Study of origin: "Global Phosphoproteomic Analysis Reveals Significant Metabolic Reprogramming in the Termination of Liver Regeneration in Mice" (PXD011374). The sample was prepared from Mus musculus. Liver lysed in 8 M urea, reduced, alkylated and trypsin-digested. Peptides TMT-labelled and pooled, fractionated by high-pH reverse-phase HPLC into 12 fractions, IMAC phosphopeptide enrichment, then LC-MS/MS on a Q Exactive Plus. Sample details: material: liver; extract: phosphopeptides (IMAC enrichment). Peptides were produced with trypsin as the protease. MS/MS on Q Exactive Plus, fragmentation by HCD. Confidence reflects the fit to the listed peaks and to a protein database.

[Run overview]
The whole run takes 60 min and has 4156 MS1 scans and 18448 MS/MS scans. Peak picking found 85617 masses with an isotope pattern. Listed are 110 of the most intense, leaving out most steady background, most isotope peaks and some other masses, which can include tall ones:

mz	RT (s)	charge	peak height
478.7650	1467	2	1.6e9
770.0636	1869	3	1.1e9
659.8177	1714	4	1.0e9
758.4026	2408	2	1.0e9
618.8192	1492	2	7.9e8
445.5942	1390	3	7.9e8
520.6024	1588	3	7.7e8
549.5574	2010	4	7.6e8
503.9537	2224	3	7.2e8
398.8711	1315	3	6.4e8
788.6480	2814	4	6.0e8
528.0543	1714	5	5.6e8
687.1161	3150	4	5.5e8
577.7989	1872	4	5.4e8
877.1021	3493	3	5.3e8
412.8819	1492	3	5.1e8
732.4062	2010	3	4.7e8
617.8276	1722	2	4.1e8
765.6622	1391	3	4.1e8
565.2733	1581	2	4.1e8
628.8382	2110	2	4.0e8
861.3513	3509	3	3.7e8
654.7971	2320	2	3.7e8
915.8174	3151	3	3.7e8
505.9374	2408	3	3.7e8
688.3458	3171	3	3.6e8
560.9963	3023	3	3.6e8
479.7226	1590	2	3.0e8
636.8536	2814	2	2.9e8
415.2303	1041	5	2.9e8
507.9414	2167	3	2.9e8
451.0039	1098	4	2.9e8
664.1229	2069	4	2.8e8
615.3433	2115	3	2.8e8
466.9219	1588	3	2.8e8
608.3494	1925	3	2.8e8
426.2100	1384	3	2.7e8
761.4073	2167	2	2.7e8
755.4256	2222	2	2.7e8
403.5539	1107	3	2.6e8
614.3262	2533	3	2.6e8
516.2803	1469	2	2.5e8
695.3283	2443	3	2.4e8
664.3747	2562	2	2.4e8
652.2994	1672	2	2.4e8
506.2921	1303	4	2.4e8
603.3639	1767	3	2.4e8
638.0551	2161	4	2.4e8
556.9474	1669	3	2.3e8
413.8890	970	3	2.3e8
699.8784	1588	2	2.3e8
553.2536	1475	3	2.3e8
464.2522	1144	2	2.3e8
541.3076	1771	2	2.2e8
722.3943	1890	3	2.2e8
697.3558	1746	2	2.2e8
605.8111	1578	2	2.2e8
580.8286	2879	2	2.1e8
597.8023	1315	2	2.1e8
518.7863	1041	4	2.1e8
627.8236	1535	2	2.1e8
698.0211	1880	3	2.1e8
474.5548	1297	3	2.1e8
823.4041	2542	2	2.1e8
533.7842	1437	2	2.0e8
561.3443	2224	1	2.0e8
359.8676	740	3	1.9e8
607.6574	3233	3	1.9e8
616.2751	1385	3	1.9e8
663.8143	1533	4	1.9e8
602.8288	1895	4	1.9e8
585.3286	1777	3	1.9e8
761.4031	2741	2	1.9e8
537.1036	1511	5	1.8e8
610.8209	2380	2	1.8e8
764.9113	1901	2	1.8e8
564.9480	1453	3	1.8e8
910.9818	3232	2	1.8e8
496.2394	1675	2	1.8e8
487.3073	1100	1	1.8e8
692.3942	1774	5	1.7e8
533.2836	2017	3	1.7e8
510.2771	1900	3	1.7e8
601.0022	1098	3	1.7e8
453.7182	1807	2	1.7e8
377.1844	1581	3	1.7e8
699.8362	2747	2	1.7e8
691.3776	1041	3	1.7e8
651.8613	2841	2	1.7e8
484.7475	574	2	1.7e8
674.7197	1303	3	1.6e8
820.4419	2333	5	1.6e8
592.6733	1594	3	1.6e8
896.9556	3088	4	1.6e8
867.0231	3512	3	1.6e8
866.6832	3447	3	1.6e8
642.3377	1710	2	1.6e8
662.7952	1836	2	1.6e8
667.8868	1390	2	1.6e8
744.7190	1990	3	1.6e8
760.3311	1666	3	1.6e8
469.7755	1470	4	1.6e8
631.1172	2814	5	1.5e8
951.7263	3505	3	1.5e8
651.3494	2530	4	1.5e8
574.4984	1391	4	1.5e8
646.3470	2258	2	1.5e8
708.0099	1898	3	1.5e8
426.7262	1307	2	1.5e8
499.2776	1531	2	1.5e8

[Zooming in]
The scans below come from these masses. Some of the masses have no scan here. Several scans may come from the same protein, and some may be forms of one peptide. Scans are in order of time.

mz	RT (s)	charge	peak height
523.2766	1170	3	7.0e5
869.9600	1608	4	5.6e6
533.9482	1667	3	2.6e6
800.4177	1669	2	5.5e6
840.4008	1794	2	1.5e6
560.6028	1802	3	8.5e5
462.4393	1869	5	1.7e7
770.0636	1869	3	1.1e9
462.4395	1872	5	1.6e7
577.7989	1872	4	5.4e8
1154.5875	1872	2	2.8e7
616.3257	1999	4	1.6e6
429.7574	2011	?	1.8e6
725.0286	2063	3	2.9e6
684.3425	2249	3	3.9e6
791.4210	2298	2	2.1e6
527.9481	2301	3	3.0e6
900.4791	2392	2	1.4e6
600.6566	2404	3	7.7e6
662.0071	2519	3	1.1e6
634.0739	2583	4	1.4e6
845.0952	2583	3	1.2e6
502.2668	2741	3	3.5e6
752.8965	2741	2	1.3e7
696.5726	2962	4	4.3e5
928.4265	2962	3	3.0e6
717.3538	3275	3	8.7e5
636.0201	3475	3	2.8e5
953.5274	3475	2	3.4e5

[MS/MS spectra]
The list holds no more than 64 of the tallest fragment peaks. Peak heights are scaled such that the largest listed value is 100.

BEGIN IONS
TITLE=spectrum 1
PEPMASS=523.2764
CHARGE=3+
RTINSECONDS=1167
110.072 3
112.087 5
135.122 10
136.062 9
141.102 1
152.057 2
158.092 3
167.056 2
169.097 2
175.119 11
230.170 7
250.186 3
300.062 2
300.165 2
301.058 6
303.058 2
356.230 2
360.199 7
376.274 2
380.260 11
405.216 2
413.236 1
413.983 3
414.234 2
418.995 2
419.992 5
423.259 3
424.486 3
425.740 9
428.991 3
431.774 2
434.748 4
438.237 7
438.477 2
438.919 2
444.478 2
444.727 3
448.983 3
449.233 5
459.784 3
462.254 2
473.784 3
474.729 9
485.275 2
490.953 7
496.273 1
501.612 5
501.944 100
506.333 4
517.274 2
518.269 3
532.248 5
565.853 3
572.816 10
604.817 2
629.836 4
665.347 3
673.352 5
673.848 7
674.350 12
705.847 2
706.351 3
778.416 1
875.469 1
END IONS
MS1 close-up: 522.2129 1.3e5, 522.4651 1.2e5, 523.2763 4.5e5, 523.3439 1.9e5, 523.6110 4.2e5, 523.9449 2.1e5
Ions assigned: y1 +R 175.119 | y3 +NA 360.199 | b3²⁺ +(+229.16)-EK(+229.16)E 423.259 | b4²⁺ +T 473.784 | b6²⁺ +M(+15.99)D 604.817 | y1-NH3 158.092 | precursor-CH4SO³⁺ 501.944 | precursor-H2O³⁺ 517.274 | R-NH3 immonium 112.087 | whole tag 230.170
Possible peptides:
  (+229.16)-EK(+229.16)ETM(+15.99)DNAR, 0.90
From: Macrophage mannose receptor 1 (Mrc1, Q61830)

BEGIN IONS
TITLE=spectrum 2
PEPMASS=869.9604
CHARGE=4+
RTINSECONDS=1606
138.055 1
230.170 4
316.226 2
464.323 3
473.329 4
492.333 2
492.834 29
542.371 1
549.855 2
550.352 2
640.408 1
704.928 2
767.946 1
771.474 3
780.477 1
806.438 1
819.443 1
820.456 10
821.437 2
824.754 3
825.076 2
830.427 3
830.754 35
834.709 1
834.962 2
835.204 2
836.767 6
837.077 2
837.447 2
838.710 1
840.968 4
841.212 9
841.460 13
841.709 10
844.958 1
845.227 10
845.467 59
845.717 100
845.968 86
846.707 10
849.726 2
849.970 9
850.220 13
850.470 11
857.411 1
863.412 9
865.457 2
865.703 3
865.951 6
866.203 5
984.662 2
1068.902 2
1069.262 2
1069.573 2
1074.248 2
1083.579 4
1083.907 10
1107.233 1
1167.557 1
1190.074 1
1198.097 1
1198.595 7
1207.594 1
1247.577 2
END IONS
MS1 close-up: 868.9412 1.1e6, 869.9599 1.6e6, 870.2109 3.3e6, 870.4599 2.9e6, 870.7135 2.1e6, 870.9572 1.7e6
Ions assigned: y2 +PK(+229.16) 473.329 | y4²⁺ +PK(+229.16) 464.323 | y5 +G 984.662 | y5²⁺ 492.834 | y6²⁺ +N 549.855 | b2 +(+229.16)-RR 542.371 | b7²⁺ 640.408 | b8²⁺ +E 704.928 | b16²⁺ 1190.074 | b10-H3PO4²⁺ 767.946 | b17-H3PO4²⁺ 1198.097 | precursor-H3PO4⁴⁺ 845.467 | precursor-H2O⁴⁺ 865.457 | precursor-NH3⁴⁺ 865.703 | whole tag 230.170 | y6²⁺ isotope 550.352 | precursor-H3PO4⁴⁺ isotope 845.717 | precursor-H3PO4⁴⁺ 2nd isotope 845.968 | precursor-NH3⁴⁺ isotope 865.951 | precursor-NH3⁴⁺ 2nd isotope 866.203
Possible peptides:
  (+229.16)-RRPPK(+229.16)GEEGS(+79.97)EEEETENGPK(+229.16)PK(+229.16), 0.75
  (+229.16)-RRPPK(+229.16)GEEGSEEEET(+79.97)ENGPK(+229.16)PK(+229.16), 0.15
Localization is not certain.
From: RNA polymerase-associated protein CTR9 homolog (Ctr9, Q62018)

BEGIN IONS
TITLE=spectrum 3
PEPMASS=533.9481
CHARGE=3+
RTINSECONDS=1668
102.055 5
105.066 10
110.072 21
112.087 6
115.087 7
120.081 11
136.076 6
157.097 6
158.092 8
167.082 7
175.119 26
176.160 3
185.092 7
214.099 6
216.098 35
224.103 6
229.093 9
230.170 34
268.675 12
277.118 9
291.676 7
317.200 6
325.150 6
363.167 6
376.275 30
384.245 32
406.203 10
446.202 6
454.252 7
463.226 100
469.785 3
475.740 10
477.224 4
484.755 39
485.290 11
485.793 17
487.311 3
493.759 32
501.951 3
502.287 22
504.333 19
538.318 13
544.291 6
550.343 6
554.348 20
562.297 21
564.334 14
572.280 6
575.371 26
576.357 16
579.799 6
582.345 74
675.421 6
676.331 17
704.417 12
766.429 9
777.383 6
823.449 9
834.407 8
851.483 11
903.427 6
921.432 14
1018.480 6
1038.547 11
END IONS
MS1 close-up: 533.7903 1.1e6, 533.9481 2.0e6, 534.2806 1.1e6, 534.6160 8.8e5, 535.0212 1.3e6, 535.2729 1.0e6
Ions assigned: y1 +R 175.119 | y4 +SSG 406.203 | y5 +G 463.226 | y6 +V 562.297 | y7 +N 676.331 | y8 +T 777.383 | y9 +G 834.407 | y10 +S 921.432 | y11 +P 1018.480 | b2 +(+229.16)-PG 384.245 | b4 +PT 582.345 | b6 +PS 766.429 | b7 +G 823.449 | b9 +TN 1038.547 | y1-NH3 158.092 | y5-NH3 446.202 | y6-H2O 544.291 | y10-H2O 903.427 | b4-H2O 564.334 | a4 554.348 | internal VG 157.097 | internal PS-H2O 167.082 | internal PS 185.092 | internal TN 216.098 | R-NH3 immonium 112.087 | whole tag 230.170
Possible peptides:
  (+229.16)-PGPTPSGTNVGSSGR, 0.99
From: Protein transport protein Sec61 subunit beta (Sec61b, Q9CQS8)

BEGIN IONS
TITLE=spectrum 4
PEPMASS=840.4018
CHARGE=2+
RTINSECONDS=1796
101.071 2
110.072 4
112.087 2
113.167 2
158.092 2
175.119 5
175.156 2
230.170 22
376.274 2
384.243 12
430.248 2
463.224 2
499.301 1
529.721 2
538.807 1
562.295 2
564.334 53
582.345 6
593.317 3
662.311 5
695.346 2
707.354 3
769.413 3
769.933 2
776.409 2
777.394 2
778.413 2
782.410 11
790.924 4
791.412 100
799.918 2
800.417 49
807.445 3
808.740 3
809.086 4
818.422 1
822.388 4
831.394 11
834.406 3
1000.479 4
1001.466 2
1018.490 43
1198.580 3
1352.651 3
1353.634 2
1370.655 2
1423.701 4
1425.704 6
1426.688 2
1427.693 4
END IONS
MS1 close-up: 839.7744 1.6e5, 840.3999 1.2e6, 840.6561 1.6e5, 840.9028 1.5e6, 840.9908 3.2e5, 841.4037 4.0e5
Against scan 3, this peptide measures about 79.97 Da heavier. Shared peaks include scan 3's b2, y1, y5, y6, y9 and y11. Shifted by that mass: that scan's b4 to 662.311.
Ions assigned: y1 +R 175.119 | y5 463.224 | y6 +V 562.295 | y9 +GTN 834.406 | y11 +PS 1018.490 | b2 +(+229.16)-PG 384.243 | b4 +PT(+79.97) 662.311 | y1-NH3 158.092 | y11-H2O 1000.479 | y11-NH3 1001.466 | y13-H3PO4 1198.580 | b4-H3PO4 564.334 | precursor-H3PO4²⁺ 791.412 | precursor-H2O²⁺ 831.394 | R-NH3 immonium 112.087 | whole tag 230.170
Possible peptides:
  (+229.16)-PGPT(+79.97)PSGTNVGSSGR, 0.99
From: Protein transport protein Sec61 subunit beta (Sec61b, Q9CQS8)

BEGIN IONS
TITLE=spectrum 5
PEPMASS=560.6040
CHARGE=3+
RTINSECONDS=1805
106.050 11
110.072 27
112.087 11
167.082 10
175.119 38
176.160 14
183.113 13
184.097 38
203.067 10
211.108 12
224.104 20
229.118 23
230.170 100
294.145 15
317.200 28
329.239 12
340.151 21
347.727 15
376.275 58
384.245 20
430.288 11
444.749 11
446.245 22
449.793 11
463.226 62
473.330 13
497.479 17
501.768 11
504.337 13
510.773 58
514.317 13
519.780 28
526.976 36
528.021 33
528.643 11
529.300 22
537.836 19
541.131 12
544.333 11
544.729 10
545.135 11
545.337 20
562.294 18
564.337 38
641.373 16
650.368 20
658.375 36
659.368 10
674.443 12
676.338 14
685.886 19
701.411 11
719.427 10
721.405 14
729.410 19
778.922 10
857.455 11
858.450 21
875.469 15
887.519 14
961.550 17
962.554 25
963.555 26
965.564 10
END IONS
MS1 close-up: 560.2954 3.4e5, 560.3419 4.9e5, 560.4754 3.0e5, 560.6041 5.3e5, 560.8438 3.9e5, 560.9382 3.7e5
The same neutral mass as scan 4, in a different charge state and at about the same time. Recurring here: that scan's b2, y1, y5 and y6.
Ions assigned: y1 +R 175.119 | y5 463.226 | y6 +V 562.294 | y7 +N 676.338 | b2 +(+229.16)-PG 384.245 | b4-H3PO4 564.337 | R-NH3 immonium 112.087 | whole tag 230.170
Possible peptides:
  (+229.16)-PGPT(+79.97)PSGTNVGSSGR, 0.75
  (+229.16)-PGPTPS(+79.97)GTNVGSSGR, 0.10
Localization is not certain.
From: Protein transport protein Sec61 subunit beta (Sec61b, Q9CQS8)

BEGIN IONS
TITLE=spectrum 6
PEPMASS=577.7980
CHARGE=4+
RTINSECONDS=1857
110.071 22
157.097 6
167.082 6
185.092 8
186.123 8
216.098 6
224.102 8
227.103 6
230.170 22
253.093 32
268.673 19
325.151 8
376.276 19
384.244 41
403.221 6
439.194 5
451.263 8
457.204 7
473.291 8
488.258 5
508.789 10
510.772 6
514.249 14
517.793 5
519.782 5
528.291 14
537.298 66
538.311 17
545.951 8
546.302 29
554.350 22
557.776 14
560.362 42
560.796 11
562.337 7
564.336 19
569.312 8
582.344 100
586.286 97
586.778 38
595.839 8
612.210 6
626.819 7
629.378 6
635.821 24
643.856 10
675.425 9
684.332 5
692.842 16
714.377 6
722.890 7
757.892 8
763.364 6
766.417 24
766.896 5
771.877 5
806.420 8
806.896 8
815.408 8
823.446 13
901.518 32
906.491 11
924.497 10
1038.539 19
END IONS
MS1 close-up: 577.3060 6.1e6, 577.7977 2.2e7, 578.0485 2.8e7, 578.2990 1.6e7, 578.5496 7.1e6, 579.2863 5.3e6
Compared with scan 3, the neutral mass is about 708.34 Da heavier. Recurring here: scan 3's b2, b4, b7 and b9.
Ions assigned: y1 +K(+229.16) 376.276 | y3 +PS 560.362 | y8²⁺ 557.776 | y9²⁺ +G 586.286 | y10²⁺ +V 635.821 | y11²⁺ +N 692.842 | y13²⁺ +GT 771.877 | b2 +(+229.16)-PG 384.244 | b4 +PT 582.344 | b7 +PSG 823.446 | b8 +T 924.497 | b9 +N 1038.539 | y4-H3PO4 629.378 | y8-H3PO4²⁺ 508.789 | y9-H3PO4²⁺ 537.298 | y10-H2O²⁺ 626.819 | y11-H3PO4²⁺ 643.856 | y11-NH3²⁺ 684.332 | y13-H3PO4²⁺ 722.890 | y13-NH3²⁺ 763.364 | b4-H2O 564.336 | b8-H2O 906.491 | a4 554.350 | internal VG 157.097 | internal PS-H2O 167.082 | internal PS 185.092 | internal TN 216.098 | internal PSGTN 457.204 | whole tag 230.170
Possible peptides:
  (+229.16)-PGPTPSGTNVGSSGRS(+79.97)PSK(+229.16), 0.80
  (+229.16)-PGPTPSGTNVGS(+79.97)SGRSPSK(+229.16), 0.10
  (+229.16)-PGPTPSGTNVGSS(+79.97)GRSPSK(+229.16), 0.05
Localization is not certain.
From: Protein transport protein Sec61 subunit beta (Sec61b, Q9CQS8)

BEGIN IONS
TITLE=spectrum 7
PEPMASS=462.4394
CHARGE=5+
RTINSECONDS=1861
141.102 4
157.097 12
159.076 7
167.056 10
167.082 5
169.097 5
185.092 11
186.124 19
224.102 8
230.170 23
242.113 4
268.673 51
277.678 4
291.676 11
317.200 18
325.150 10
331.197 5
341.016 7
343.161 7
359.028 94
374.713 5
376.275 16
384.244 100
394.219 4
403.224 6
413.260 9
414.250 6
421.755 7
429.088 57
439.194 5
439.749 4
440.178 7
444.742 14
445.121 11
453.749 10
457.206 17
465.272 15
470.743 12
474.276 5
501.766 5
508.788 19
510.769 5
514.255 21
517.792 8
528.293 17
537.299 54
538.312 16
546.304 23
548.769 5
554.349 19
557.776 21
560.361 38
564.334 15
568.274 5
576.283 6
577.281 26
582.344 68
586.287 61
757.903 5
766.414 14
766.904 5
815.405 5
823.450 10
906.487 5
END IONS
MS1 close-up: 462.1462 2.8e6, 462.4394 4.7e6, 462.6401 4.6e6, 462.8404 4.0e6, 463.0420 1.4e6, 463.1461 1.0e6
Compared with scan 3, the neutral mass is about 708.34 Da heavier. Recurring here: that scan's b2, b4 and b7.
Ions assigned: y1 +K(+229.16) 376.275 | y3 +PS 560.361 | y6²⁺ +GRS(+79.97) 470.743 | y7²⁺ +S 514.255 | y8²⁺ +S 557.776 | y9²⁺ +G 586.287 | y15³⁺ 576.283 | b2 +(+229.16)-PG 384.244 | b4 +PT 582.344 | b7 +PSG 823.450 | y6-H3PO4²⁺ 421.755 | y7-H3PO4²⁺ 465.272 | y8-H3PO4²⁺ 508.788 | y8-H2O²⁺ 548.769 | y9-H3PO4²⁺ 537.299 | y9-H2O²⁺ 577.281 | b4-H2O 564.334 | b8-H2O 906.487 | a4 554.349 | internal VG 157.097 | internal GT 159.076 | internal PS-H2O 167.082 | internal PS 185.092 | internal PSG-H2O 224.102 | internal PSG 242.113 | internal TPSG 343.161 | internal PSGTN 457.206 | whole tag 230.170
Possible peptides:
  (+229.16)-PGPTPSGTNVGSSGRS(+79.97)PSK(+229.16), 0.95
From: Protein transport protein Sec61 subunit beta (Sec61b, Q9CQS8)

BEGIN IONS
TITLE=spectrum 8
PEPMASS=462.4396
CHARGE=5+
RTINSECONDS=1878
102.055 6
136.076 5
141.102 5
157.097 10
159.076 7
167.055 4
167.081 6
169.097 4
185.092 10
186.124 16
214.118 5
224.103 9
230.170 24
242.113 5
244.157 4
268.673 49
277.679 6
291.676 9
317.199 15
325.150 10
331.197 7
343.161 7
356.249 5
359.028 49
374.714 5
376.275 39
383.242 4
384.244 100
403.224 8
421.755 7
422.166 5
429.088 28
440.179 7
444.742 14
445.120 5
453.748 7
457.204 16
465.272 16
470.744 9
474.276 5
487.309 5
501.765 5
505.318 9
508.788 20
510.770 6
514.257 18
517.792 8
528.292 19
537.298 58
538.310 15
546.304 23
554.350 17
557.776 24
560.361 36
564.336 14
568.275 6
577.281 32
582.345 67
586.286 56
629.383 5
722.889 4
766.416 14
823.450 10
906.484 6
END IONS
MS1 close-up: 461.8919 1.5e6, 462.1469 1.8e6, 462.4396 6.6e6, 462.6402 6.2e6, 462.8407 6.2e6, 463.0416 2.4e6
The same precursor as scan 7 and at about the same time. Recurring here: scan 7's b4, b7, y1, y3, y6²⁺, y7²⁺, y8²⁺ and y9²⁺.
Ions assigned: y1 +K(+229.16) 376.275 | y3 +PS 560.361 | y6²⁺ +GRS(+79.97) 470.744 | y7²⁺ +S 514.257 | y8²⁺ +S 557.776 | y9²⁺ +G 586.286 | b2 +(+229.16)-PG 384.244 | b4 +PT 582.345 | b7 +PSG 823.450 | y4-H3PO4 629.383 | y6-H3PO4²⁺ 421.755 | y7-H3PO4²⁺ 465.272 | y8-H3PO4²⁺ 508.788 | y9-H3PO4²⁺ 537.298 | y9-H2O²⁺ 577.281 | y13-H3PO4²⁺ 722.889 | b4-H2O 564.336 | b8-H2O 906.484 | a2 356.249 | a4 554.350 | internal VG 157.097 | internal GT 159.076 | internal PS-H2O 167.081 | internal PS 185.092 | internal NV-CO 186.124 | internal NV 214.118 | internal PSG-H2O 224.103 | internal PSG 242.113 | internal TPSG 343.161 | internal PSGTN 457.204 | whole tag 230.170
Possible peptides:
  (+229.16)-PGPTPSGTNVGSSGRS(+79.97)PSK(+229.16), 0.95
From: Protein transport protein Sec61 subunit beta (Sec61b, Q9CQS8)

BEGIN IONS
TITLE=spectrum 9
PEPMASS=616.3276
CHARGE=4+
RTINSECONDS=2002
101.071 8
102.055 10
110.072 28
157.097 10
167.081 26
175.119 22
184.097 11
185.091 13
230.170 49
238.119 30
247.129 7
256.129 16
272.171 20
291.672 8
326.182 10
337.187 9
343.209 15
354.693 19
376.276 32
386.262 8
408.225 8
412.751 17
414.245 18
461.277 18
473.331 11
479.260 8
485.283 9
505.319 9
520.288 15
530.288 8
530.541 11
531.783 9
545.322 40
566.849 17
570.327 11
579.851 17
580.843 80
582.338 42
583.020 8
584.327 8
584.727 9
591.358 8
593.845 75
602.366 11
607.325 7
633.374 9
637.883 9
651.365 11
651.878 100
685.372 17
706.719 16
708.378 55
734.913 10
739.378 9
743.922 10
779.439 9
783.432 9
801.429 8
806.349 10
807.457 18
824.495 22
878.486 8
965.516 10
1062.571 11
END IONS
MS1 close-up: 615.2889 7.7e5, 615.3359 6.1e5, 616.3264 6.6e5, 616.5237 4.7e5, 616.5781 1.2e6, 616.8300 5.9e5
Ions assigned: y1 +R 175.119 | y2 +P 272.171 | y3 +A 343.209 | y4 +A 414.245 | y5 +A 485.283 | y6 +P 582.338 | y6²⁺ 291.672 | y8 +GS(+79.97) 806.349 | b6 824.495 | b6²⁺ 412.751 | b7²⁺ +P 461.277 | b9²⁺ +PA 545.322 | b10²⁺ +A 580.843 | b12²⁺ +AA 651.878 | b14²⁺ +PS 743.922 | b15²⁺ +A 779.439 | y3-NH3 326.182 | y8-H3PO4 708.378 | y8-H3PO4²⁺ 354.693 | y10-H3PO4 878.486 | y11-H3PO4 965.516 | y12-H3PO4 1062.571 | y12-H3PO4²⁺ 531.783 | b14-H2O²⁺ 734.913 | internal VG 157.097 | internal PS-H2O 167.081 | internal PS 185.091 | internal APS-H2O 238.119 | internal APS 256.129 | internal PPAA 337.187 | internal PPAAA 408.225 | internal PPAAAA 479.260 | Q immonium 101.071 | whole tag 230.170
Possible peptides:
  (+229.16)-RAPAAQPPAAAAPSAVGS(+79.97)PAAAPR, 0.99
From: Coiled-coil-helix-coiled-coil-helix domain-containing protein 2 (Chchd2, Q9D1L0)

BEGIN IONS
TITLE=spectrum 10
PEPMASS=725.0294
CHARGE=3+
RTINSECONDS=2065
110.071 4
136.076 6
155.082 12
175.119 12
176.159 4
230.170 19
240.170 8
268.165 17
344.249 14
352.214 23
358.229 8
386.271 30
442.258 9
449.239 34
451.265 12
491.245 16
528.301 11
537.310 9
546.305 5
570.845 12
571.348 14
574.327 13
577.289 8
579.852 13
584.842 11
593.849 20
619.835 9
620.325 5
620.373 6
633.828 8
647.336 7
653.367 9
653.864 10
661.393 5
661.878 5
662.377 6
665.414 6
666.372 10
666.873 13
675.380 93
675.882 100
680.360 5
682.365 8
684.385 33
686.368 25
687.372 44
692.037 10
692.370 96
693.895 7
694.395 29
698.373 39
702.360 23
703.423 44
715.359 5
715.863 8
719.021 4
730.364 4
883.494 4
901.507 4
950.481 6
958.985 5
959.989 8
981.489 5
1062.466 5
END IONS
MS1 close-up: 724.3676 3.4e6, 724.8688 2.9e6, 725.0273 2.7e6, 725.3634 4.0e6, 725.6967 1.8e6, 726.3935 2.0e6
Ions assigned: y1 +R 175.119 | y8²⁺ 574.327 | y10²⁺ +PE 687.372 | b1 +(+229.16)-Q 358.229 | b3 +TS 546.305 | b3-H2O 528.301 | b5-H3PO4 702.360 | precursor-H3PO4³⁺ 692.370 | precursor-H2O³⁺ 719.021 | whole tag 230.170
Possible peptides:
  (+229.16)-QTSSS(+79.97)PEGC(+57.02)GVEIK(+229.16)R, 0.65
  (+229.16)-QTSS(+79.97)SPEGC(+57.02)GVEIK(+229.16)R, 0.15
Localization is not certain.
From: DNA repair endonuclease XPF (Ercc4, Q9QZD4)

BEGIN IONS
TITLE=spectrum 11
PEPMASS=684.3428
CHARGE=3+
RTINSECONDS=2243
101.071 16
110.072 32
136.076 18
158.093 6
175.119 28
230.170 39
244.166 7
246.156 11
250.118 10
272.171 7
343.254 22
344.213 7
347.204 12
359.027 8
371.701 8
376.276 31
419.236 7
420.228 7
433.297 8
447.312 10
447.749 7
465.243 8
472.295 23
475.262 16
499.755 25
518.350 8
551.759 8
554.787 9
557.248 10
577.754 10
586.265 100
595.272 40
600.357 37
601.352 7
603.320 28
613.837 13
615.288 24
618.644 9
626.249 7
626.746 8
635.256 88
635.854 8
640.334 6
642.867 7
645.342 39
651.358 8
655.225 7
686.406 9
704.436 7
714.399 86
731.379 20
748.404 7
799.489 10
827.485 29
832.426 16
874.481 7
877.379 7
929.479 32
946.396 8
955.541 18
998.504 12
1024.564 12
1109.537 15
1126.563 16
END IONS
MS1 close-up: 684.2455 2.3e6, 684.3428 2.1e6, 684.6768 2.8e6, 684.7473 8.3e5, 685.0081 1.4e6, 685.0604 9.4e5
Ions assigned: y1 +R 175.119 | y2 +A 246.156 | y3 +T 347.204 | y4 +Q 475.262 | y5 +Q 603.320 | y6 +Q 731.379 | y7 +T 832.426 | y8 +P 929.479 | y8²⁺ 465.243 | b1 +(+229.16)-I 343.254 | b2 +E 472.295 | b3 +Q 600.357 | b4 +N 714.399 | b5 +L 827.485 | b6 +Q 955.541 | y1-NH3 158.093 | y9-H3PO4 998.504 | y9-H3PO4²⁺ 499.755 | y10-H3PO4 1126.563 | b7-H3PO4 1024.564 | a4 686.406 | a5 799.489 | Q immonium 101.071 | whole tag 230.170
Possible peptides:
  (+229.16)-IEQNLQS(+79.97)PTQQQTAR, 0.99
From: Serine/threonine-protein kinase ULK1 (Ulk1, O70405)

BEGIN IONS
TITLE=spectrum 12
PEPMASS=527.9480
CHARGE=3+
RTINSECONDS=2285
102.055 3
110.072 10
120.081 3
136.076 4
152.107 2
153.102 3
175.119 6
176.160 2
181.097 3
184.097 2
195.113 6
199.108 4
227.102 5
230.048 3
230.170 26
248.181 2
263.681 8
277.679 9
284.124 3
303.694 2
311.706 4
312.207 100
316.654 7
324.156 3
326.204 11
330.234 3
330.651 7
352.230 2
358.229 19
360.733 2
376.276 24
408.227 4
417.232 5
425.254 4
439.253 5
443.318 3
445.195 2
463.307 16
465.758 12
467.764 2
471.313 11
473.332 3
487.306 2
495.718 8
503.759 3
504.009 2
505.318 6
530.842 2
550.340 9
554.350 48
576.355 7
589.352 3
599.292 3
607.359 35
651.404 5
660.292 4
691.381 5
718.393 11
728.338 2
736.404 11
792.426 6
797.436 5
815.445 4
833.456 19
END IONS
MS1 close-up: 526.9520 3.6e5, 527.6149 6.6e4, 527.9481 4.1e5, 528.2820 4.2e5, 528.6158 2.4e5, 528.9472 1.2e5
Ions assigned: y1 +K(+229.16) 376.276 | y2 +S 463.307 | y3 +S 550.340 | y4 +G 607.359 | y5 +E 736.404 | y6 +P 833.456 | y6²⁺ 417.232 | y7²⁺ +P 465.758 | b1 +(+229.16)-Q 358.229 | b2 +L 471.313 | y4-H2O 589.352 | y5-H2O 718.393 | y6-H2O 815.445 | y6-H2O²⁺ 408.227 | b3-H3PO4 554.350 | b4-H3PO4 651.404 | a1 330.234 | a2 443.318 | internal PP 195.113 | internal PE-CO 199.108 | internal PE 227.102 | internal PEG 284.124 | internal PPE 324.156 | E immonium 102.055 | whole tag 230.170
Possible peptides:
  (+229.16)-QLT(+79.97)PPEGSSK(+229.16), 0.99
From: Eukaryotic translation initiation factor 3 subunit C (Eif3c, Q8R1B4)

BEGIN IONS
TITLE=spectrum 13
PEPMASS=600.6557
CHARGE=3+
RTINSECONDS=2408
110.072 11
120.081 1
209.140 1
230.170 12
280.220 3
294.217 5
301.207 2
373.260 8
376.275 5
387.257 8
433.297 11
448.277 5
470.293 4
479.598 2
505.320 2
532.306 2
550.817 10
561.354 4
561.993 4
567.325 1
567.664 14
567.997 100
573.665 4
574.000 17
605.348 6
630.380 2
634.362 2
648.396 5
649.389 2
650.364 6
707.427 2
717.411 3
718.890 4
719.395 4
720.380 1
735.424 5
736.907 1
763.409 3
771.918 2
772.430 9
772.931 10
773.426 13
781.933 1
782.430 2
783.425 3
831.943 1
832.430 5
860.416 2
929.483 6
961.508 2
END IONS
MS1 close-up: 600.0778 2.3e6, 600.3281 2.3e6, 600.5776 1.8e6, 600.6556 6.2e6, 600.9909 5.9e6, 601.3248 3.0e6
Ions assigned: y1 +K(+229.16) 376.275 | y2 +E 505.320 | y3 +E 634.362 | y4 +E 763.409 | b1²⁺ +(+229.16)-K(+229.16) 294.217 | b2²⁺ +W 387.257 | y5-H3PO4 832.430 | y6-H3PO4 929.483 | b4-H3PO4²⁺ 470.293 | precursor-H3PO4³⁺ 567.997 | whole tag 230.170
Possible peptides:
  (+229.16)-K(+229.16)WPS(+79.97)EEEK(+229.16), 0.99
From: Ubiquitin carboxyl-terminal hydrolase 45 (Usp45, Q8K387)

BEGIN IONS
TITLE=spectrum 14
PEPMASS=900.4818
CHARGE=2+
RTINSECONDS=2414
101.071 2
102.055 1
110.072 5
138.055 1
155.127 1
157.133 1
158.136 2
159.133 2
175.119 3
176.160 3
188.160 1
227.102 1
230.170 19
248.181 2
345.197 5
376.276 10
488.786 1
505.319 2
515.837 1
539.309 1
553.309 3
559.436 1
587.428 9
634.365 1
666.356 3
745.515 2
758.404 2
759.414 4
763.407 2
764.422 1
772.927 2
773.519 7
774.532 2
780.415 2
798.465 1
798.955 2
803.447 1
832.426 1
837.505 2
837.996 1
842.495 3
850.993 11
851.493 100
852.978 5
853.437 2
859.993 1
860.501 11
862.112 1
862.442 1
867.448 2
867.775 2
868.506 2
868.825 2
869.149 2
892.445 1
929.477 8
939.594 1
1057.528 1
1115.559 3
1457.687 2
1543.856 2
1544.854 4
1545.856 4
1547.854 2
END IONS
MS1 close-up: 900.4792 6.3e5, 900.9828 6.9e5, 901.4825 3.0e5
Same neutral mass as scan 13, at another charge and at about the same time. Shared peaks include that scan's y1, y2, y3 and y4.
Ions assigned: y1 +K(+229.16) 376.276 | y2 +E 505.319 | y3 +E 634.365 | y4 +E 763.407 | b1 +(+229.16)-K(+229.16) 587.428 | b2 +W 773.519 | y5-H3PO4 832.426 | y6-H3PO4 929.477 | y7-H3PO4 1115.559 | b4-H3PO4 939.594 | a1 559.436 | a2 745.515 | precursor-H3PO4²⁺ 851.493 | E immonium 102.055 | whole tag 230.170
Possible peptides:
  (+229.16)-K(+229.16)WPS(+79.97)EEEK(+229.16), 0.99
From: Ubiquitin carboxyl-terminal hydrolase 45 (Usp45, Q8K387)

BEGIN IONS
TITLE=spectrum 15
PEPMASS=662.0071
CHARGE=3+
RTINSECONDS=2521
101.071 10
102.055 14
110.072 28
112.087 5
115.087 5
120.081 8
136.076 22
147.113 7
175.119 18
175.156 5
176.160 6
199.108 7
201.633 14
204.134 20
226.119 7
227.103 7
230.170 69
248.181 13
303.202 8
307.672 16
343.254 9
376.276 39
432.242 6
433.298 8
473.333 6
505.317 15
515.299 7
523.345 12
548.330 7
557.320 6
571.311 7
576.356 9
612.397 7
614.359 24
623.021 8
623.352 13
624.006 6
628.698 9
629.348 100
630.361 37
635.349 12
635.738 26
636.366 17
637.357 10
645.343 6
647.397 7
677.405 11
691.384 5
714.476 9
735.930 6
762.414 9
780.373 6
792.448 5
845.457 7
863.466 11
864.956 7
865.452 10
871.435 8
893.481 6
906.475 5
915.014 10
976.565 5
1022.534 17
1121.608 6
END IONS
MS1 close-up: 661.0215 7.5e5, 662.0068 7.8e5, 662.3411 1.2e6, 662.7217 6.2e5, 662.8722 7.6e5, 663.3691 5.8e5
Ions assigned: y1 +R 175.119 | y3²⁺ +RA 201.633 | y5²⁺ +PD 307.672 | b1 +(+229.16)-L 343.254 | b5 691.384 | b6 +A 762.414 | b7 +T 863.466 | b7-H2O 845.457 | precursor-H3PO4³⁺ 629.348 | R-NH3 immonium 112.087 | whole tag 230.170
Possible peptides:
  (+229.16)-LSSSSATLLNS(+79.97)PDRAR, 0.99
From: Ensconsin (Map7, O88735)

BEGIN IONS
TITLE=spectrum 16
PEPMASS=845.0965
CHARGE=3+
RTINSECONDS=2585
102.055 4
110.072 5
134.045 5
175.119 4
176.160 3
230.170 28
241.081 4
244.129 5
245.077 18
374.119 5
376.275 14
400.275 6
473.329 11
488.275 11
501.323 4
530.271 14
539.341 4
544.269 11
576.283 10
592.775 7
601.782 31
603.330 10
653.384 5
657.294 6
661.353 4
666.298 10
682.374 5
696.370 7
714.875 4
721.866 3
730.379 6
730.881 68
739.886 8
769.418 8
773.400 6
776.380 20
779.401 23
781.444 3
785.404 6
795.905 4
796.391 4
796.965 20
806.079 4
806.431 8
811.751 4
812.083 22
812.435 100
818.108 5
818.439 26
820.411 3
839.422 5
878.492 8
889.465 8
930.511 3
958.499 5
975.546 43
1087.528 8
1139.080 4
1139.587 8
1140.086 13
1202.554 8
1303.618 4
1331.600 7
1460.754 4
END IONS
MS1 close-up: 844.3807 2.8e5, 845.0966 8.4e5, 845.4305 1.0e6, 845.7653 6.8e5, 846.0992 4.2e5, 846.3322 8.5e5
Ions assigned: y1 +K(+229.16) 376.275 | y2 +Y 539.341 | y3 +N 653.384 | y4 +Q 781.444 | y5 +P 878.492 | y6 +P 975.546 | y6²⁺ 488.275 | b4 576.283 | b8²⁺ 603.330 | b9²⁺ +W 696.370 | y12-H3PO4²⁺ 930.511 | b10-H3PO4 1460.754 | b10-H3PO4²⁺ 730.881 | b11-H3PO4²⁺ 779.401 | precursor-H3PO4³⁺ 812.435 | precursor-NH3³⁺ 839.422 | whole tag 230.170
Possible peptides:
  (+229.16)-GSSDNASK(+229.16)WS(+79.97)PPQNYK(+229.16), 0.99
From: Abscission/NoCut checkpoint regulator (Zfyve19, Q9DAZ9)

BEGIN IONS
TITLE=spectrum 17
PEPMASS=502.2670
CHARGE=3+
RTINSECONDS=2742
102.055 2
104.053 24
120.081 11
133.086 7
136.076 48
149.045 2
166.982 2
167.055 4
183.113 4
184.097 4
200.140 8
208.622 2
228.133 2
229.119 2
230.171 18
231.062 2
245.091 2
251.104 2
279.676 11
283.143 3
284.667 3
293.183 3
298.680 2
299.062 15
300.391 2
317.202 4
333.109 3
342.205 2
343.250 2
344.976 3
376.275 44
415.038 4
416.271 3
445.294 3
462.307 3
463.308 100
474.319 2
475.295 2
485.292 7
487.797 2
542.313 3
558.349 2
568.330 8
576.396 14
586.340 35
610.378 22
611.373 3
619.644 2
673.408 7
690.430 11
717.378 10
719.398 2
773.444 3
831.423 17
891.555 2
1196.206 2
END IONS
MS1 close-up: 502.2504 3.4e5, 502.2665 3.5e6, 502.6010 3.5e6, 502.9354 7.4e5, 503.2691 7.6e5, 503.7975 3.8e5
Ions assigned: y1 +K(+229.16) 376.275 | y2 +S 463.308 | y3 +L 576.396 | y4 +N 690.430 | b1 +(+229.16)-S 317.202 | b2 +V 416.271 | y2-H2O 445.294 | y4-NH3 673.408 | b3-H3PO4 485.292 | b4-H3PO4 586.340 | b5-H3PO4 717.378 | b6-H3PO4 831.423 | internal NL-CO 200.140 | internal NL 228.133 | M immonium 104.053 | whole tag 230.171
Possible peptides:
  (+229.16)-SVS(+79.97)TMNLSK(+229.16), 0.85
  (+229.16)-SVST(+79.97)MNLSK(+229.16), 0.15
Localization is not certain.
From: Ensconsin (Map7, O88735)

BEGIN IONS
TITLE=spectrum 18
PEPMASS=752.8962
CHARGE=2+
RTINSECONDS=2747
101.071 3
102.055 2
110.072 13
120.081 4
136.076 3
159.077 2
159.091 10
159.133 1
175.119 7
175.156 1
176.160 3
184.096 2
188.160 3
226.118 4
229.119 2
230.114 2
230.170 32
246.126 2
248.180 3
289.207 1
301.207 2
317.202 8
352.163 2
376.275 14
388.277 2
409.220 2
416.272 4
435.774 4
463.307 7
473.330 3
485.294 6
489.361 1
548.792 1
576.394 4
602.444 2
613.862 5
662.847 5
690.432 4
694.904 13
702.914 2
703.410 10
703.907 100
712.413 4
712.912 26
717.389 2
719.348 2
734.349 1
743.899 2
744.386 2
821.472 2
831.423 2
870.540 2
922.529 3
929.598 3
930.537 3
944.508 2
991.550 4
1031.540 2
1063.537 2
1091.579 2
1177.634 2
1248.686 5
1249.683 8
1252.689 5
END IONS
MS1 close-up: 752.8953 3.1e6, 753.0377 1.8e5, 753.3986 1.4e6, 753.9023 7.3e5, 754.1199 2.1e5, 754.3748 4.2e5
Same neutral mass as scan 17, at another charge and at about the same time. The peaks in common include that scan's b1, b2, y1, y2, y3 and y4.
Ions assigned: y1 +K(+229.16) 376.275 | y2 +S 463.307 | y3 +L 576.394 | y4 +N 690.432 | y5 +M 821.472 | y6 +T 922.529 | b1 +(+229.16)-S 317.202 | b2 +V 416.272 | y7-H3PO4 991.550 | b3-H3PO4 485.294 | b5-H3PO4 717.389 | b6-H3PO4 831.423 | b7-H3PO4 944.508 | b8-H3PO4 1031.540 | a1 289.207 | a2 388.277 | precursor-H3PO4²⁺ 703.907 | precursor-H2O²⁺ 743.899 | precursor-NH3²⁺ 744.386 | whole tag 230.170
Possible peptides:
  (+229.16)-SVS(+79.97)TMNLSK(+229.16), 0.98
From: Ensconsin (Map7, O88735)

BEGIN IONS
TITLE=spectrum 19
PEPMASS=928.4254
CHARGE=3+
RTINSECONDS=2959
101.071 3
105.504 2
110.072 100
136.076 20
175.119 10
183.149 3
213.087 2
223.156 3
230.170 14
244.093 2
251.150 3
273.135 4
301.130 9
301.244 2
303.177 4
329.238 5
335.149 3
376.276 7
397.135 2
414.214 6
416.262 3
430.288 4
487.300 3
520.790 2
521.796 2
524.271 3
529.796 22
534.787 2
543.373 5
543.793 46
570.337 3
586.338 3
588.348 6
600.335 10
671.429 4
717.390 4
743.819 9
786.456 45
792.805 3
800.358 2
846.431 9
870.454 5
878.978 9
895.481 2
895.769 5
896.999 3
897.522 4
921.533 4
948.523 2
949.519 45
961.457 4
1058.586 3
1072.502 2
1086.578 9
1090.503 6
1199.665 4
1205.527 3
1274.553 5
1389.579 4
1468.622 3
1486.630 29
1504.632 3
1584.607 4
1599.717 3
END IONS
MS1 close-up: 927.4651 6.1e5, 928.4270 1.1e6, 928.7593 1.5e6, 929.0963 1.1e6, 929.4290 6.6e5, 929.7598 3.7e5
Ions assigned: y1 +R 175.119 | y2 +Q 303.177 | y3 +I 416.262 | y4 +A 487.300 | y5 +T 588.348 | y6 +E 717.390 | y7 +E 846.431 | y8 +D 961.457 | y9 +E 1090.503 | y10 +D 1205.527 | y13 +PDS(+79.97) 1584.607 | y13²⁺ 792.805 | b1 +(+229.16)-V 329.238 | b2 +T 430.288 | b3 +L 543.373 | b4 +Q 671.429 | b5 +D 786.456 | b6 +Y 949.519 | b7 +H 1086.578 | b7²⁺ 543.793 | b8 +L 1199.665 | b8²⁺ 600.335 | y5-H2O 570.337 | y11-H3PO4 1274.553 | y12-H3PO4 1389.579 | y13-H3PO4 1486.630 | y13-H3PO4²⁺ 743.819 | y14-H3PO4 1599.717 | y14-H3PO4²⁺ 800.358 | b7-H2O²⁺ 534.787 | a1 301.244 | a7 1058.586 | precursor-H3PO4³⁺ 895.769 | internal PD 213.087 | internal HL-CO 223.156 | internal QD 244.093 | internal HL 251.150 | internal YH-CO 273.135 | internal YH 301.130 | internal YHL 414.214 | Q immonium 101.071 | H immonium 110.072 | Y immonium 136.076 | whole tag 230.170
Possible peptides:
  (+229.16)-VTLQDYHLPDS(+79.97)DEDEETAIQR, 0.99
From: Abscission/NoCut checkpoint regulator (Zfyve19, Q9DAZ9)

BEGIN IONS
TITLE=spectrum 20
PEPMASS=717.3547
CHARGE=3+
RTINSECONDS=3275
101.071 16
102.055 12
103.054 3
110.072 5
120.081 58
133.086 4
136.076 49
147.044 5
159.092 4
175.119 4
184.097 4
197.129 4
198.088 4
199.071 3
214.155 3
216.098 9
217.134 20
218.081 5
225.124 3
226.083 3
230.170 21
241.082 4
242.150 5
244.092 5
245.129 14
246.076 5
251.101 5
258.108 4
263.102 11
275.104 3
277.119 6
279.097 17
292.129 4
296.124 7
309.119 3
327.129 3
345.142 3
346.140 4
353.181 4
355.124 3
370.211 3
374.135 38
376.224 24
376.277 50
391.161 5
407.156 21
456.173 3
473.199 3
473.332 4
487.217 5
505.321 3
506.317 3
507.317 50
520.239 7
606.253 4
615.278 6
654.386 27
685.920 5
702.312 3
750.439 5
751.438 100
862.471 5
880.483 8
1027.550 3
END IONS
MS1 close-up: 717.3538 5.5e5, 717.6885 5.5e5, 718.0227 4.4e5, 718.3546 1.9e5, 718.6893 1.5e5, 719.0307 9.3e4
Ions assigned: -
Possible peptides: unknown

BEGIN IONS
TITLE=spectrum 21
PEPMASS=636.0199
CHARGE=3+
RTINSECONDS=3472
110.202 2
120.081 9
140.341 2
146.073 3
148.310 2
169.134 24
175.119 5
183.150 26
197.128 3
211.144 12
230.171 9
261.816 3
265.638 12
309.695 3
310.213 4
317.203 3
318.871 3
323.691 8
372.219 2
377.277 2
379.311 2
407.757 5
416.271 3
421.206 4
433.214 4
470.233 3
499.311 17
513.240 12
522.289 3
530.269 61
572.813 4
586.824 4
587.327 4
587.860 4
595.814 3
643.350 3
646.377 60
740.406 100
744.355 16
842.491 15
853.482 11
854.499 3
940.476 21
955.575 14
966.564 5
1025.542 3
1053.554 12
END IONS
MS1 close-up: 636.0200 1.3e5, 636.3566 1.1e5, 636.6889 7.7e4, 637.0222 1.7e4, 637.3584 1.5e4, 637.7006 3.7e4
Ions assigned: y1 +R 175.119 | y4 +GSN 433.214 | y5 +P 530.269 | y5²⁺ 265.638 | y6 +I 643.350 | y7 +P 740.406 | y8 +L 853.482 | b1 +(+229.16)-S 317.203 | b2 +V 416.271 | b4 +T(+79.97)F 744.355 | b6 +PV 940.476 | b7 +L 1053.554 | y5-NH3 513.240 | b3-H3PO4 499.311 | b4-H3PO4 646.377 | b6-H3PO4 842.491 | b7-H3PO4 955.575 | internal PV-CO 169.134 | internal LP-CO 183.150 | internal PV 197.128 | internal LP 211.144 | internal PVL 310.213 | F immonium 120.081 | whole tag 230.171
Possible peptides:
  (+229.16)-SVT(+79.97)FPVLLPIPGSNR, 0.99
From: Trafficking protein, kinesin binding 2 (Trak2, Q6P9N8)

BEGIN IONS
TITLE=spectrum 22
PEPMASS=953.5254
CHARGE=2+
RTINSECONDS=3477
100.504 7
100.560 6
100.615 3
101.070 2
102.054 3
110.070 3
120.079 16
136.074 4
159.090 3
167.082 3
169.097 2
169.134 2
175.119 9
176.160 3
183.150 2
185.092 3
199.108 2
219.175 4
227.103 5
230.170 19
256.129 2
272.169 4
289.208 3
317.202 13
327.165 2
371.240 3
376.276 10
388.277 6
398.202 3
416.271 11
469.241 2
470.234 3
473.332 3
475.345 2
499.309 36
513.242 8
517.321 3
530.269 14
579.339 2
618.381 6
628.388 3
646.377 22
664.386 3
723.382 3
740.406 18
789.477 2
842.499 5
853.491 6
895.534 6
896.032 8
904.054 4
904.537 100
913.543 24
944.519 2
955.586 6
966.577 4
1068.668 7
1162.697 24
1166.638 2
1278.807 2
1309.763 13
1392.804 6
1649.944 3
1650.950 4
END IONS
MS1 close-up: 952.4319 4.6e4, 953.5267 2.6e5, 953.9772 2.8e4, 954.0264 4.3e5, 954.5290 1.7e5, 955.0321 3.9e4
Same neutral mass as scan 21, in a different charge state and at about the same time. The peaks in common include scan 21's b1, b2, y1, y5, y7 and y8.
Ions assigned: y1 +R 175.119 | y5 530.269 | y7 +PI 740.406 | y8 +L 853.491 | y9 +L 966.577 | y11 +PV 1162.697 | y12 +F 1309.763 | b1 +(+229.16)-S 317.202 | b2 +V 416.271 | b8 1166.638 | y5-NH3 513.242 | y7-NH3 723.382 | y13-H3PO4 1392.804 | b3-H3PO4 499.309 | b4-H3PO4 646.377 | b6-H3PO4 842.499 | b7-H3PO4 955.586 | b8-H3PO4 1068.668 | b10-H3PO4 1278.807 | a1 289.208 | a2 388.277 | precursor-H3PO4²⁺ 904.537 | precursor-H2O²⁺ 944.519 | F immonium 120.079 | whole tag 230.170
Possible peptides:
  (+229.16)-SVT(+79.97)FPVLLPIPGSNR, 0.99
From: Trafficking protein, kinesin binding 2 (Trak2, Q6P9N8)

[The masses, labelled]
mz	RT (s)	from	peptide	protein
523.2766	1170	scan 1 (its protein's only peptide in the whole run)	(+229.16)-EK(+229.16)ETM(+15.99)DNAR	Mrc1 (rests on one peptide)
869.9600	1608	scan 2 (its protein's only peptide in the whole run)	(+229.16)-RRPPK(+229.16)GEEGS(+79.97)EEEETENGPK(+229.16)PK(+229.16) (site uncertain)	Ctr9 (rests on one peptide)
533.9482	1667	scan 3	(+229.16)-PGPTPSGTNVGSSGR	Sec61b
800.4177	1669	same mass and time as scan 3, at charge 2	(+229.16)-PGPTPSGTNVGSSGR	Sec61b
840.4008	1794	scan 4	(+229.16)-PGPT(+79.97)PSGTNVGSSGR	Sec61b
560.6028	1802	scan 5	(+229.16)-PGPT(+79.97)PSGTNVGSSGR (site uncertain)	Sec61b
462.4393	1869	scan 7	(+229.16)-PGPTPSGTNVGSSGRS(+79.97)PSK(+229.16)	Sec61b
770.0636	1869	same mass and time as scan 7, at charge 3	(+229.16)-PGPTPSGTNVGSSGRS(+79.97)PSK(+229.16)	Sec61b
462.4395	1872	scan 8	(+229.16)-PGPTPSGTNVGSSGRS(+79.97)PSK(+229.16)	Sec61b
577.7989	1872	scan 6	(+229.16)-PGPTPSGTNVGSSGRS(+79.97)PSK(+229.16) (site uncertain)	Sec61b
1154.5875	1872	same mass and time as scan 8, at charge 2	(+229.16)-PGPTPSGTNVGSSGRS(+79.97)PSK(+229.16)	Sec61b
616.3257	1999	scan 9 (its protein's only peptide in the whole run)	(+229.16)-RAPAAQPPAAAAPSAVGS(+79.97)PAAAPR	Chchd2 (rests on one peptide)
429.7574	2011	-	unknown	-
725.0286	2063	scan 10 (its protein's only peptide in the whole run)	(+229.16)-QTSSS(+79.97)PEGC(+57.02)GVEIK(+229.16)R (site uncertain)	Ercc4 (rests on one peptide)
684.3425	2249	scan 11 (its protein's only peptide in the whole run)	(+229.16)-IEQNLQS(+79.97)PTQQQTAR	Ulk1 (rests on one peptide)
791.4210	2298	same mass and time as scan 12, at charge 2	(+229.16)-QLT(+79.97)PPEGSSK(+229.16)	Eif3c
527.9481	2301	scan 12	(+229.16)-QLT(+79.97)PPEGSSK(+229.16)	Eif3c
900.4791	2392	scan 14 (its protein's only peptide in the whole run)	(+229.16)-K(+229.16)WPS(+79.97)EEEK(+229.16)	Usp45 (rests on one peptide)
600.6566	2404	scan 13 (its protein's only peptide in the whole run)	(+229.16)-K(+229.16)WPS(+79.97)EEEK(+229.16)	Usp45 (rests on one peptide)
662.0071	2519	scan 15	(+229.16)-LSSSSATLLNS(+79.97)PDRAR	Map7
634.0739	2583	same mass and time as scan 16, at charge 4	(+229.16)-GSSDNASK(+229.16)WS(+79.97)PPQNYK(+229.16)	Zfyve19
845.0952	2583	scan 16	(+229.16)-GSSDNASK(+229.16)WS(+79.97)PPQNYK(+229.16)	Zfyve19
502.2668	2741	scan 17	(+229.16)-SVS(+79.97)TMNLSK(+229.16) (site uncertain)	Map7
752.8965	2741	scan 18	(+229.16)-SVS(+79.97)TMNLSK(+229.16)	Map7
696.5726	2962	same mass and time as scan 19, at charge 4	(+229.16)-VTLQDYHLPDS(+79.97)DEDEETAIQR	Zfyve19
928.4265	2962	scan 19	(+229.16)-VTLQDYHLPDS(+79.97)DEDEETAIQR	Zfyve19
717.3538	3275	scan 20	unknown	-
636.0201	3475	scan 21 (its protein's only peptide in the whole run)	(+229.16)-SVT(+79.97)FPVLLPIPGSNR	Trak2 (rests on one peptide)
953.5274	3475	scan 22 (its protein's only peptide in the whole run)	(+229.16)-SVT(+79.97)FPVLLPIPGSNR	Trak2 (rests on one peptide)

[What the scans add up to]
- Scans 3, 4, 5, 6, 7 and 8: 2 peptides of Protein transport protein Sec61 subunit beta (Sec61b, Q9CQS8). These scans cover residues 2-20 of its 96 residues.
- Scans 15, 17 and 18: 2 peptides of Ensconsin (Map7, O88735). These scans cover residues 181-189 and 199-214 of its 730 residues.
- Scans 16 and 19: 2 peptides of Abscission/NoCut checkpoint regulator (Zfyve19, Q9DAZ9). These scans cover residues 60-75 and 270-290 of its 389 residues.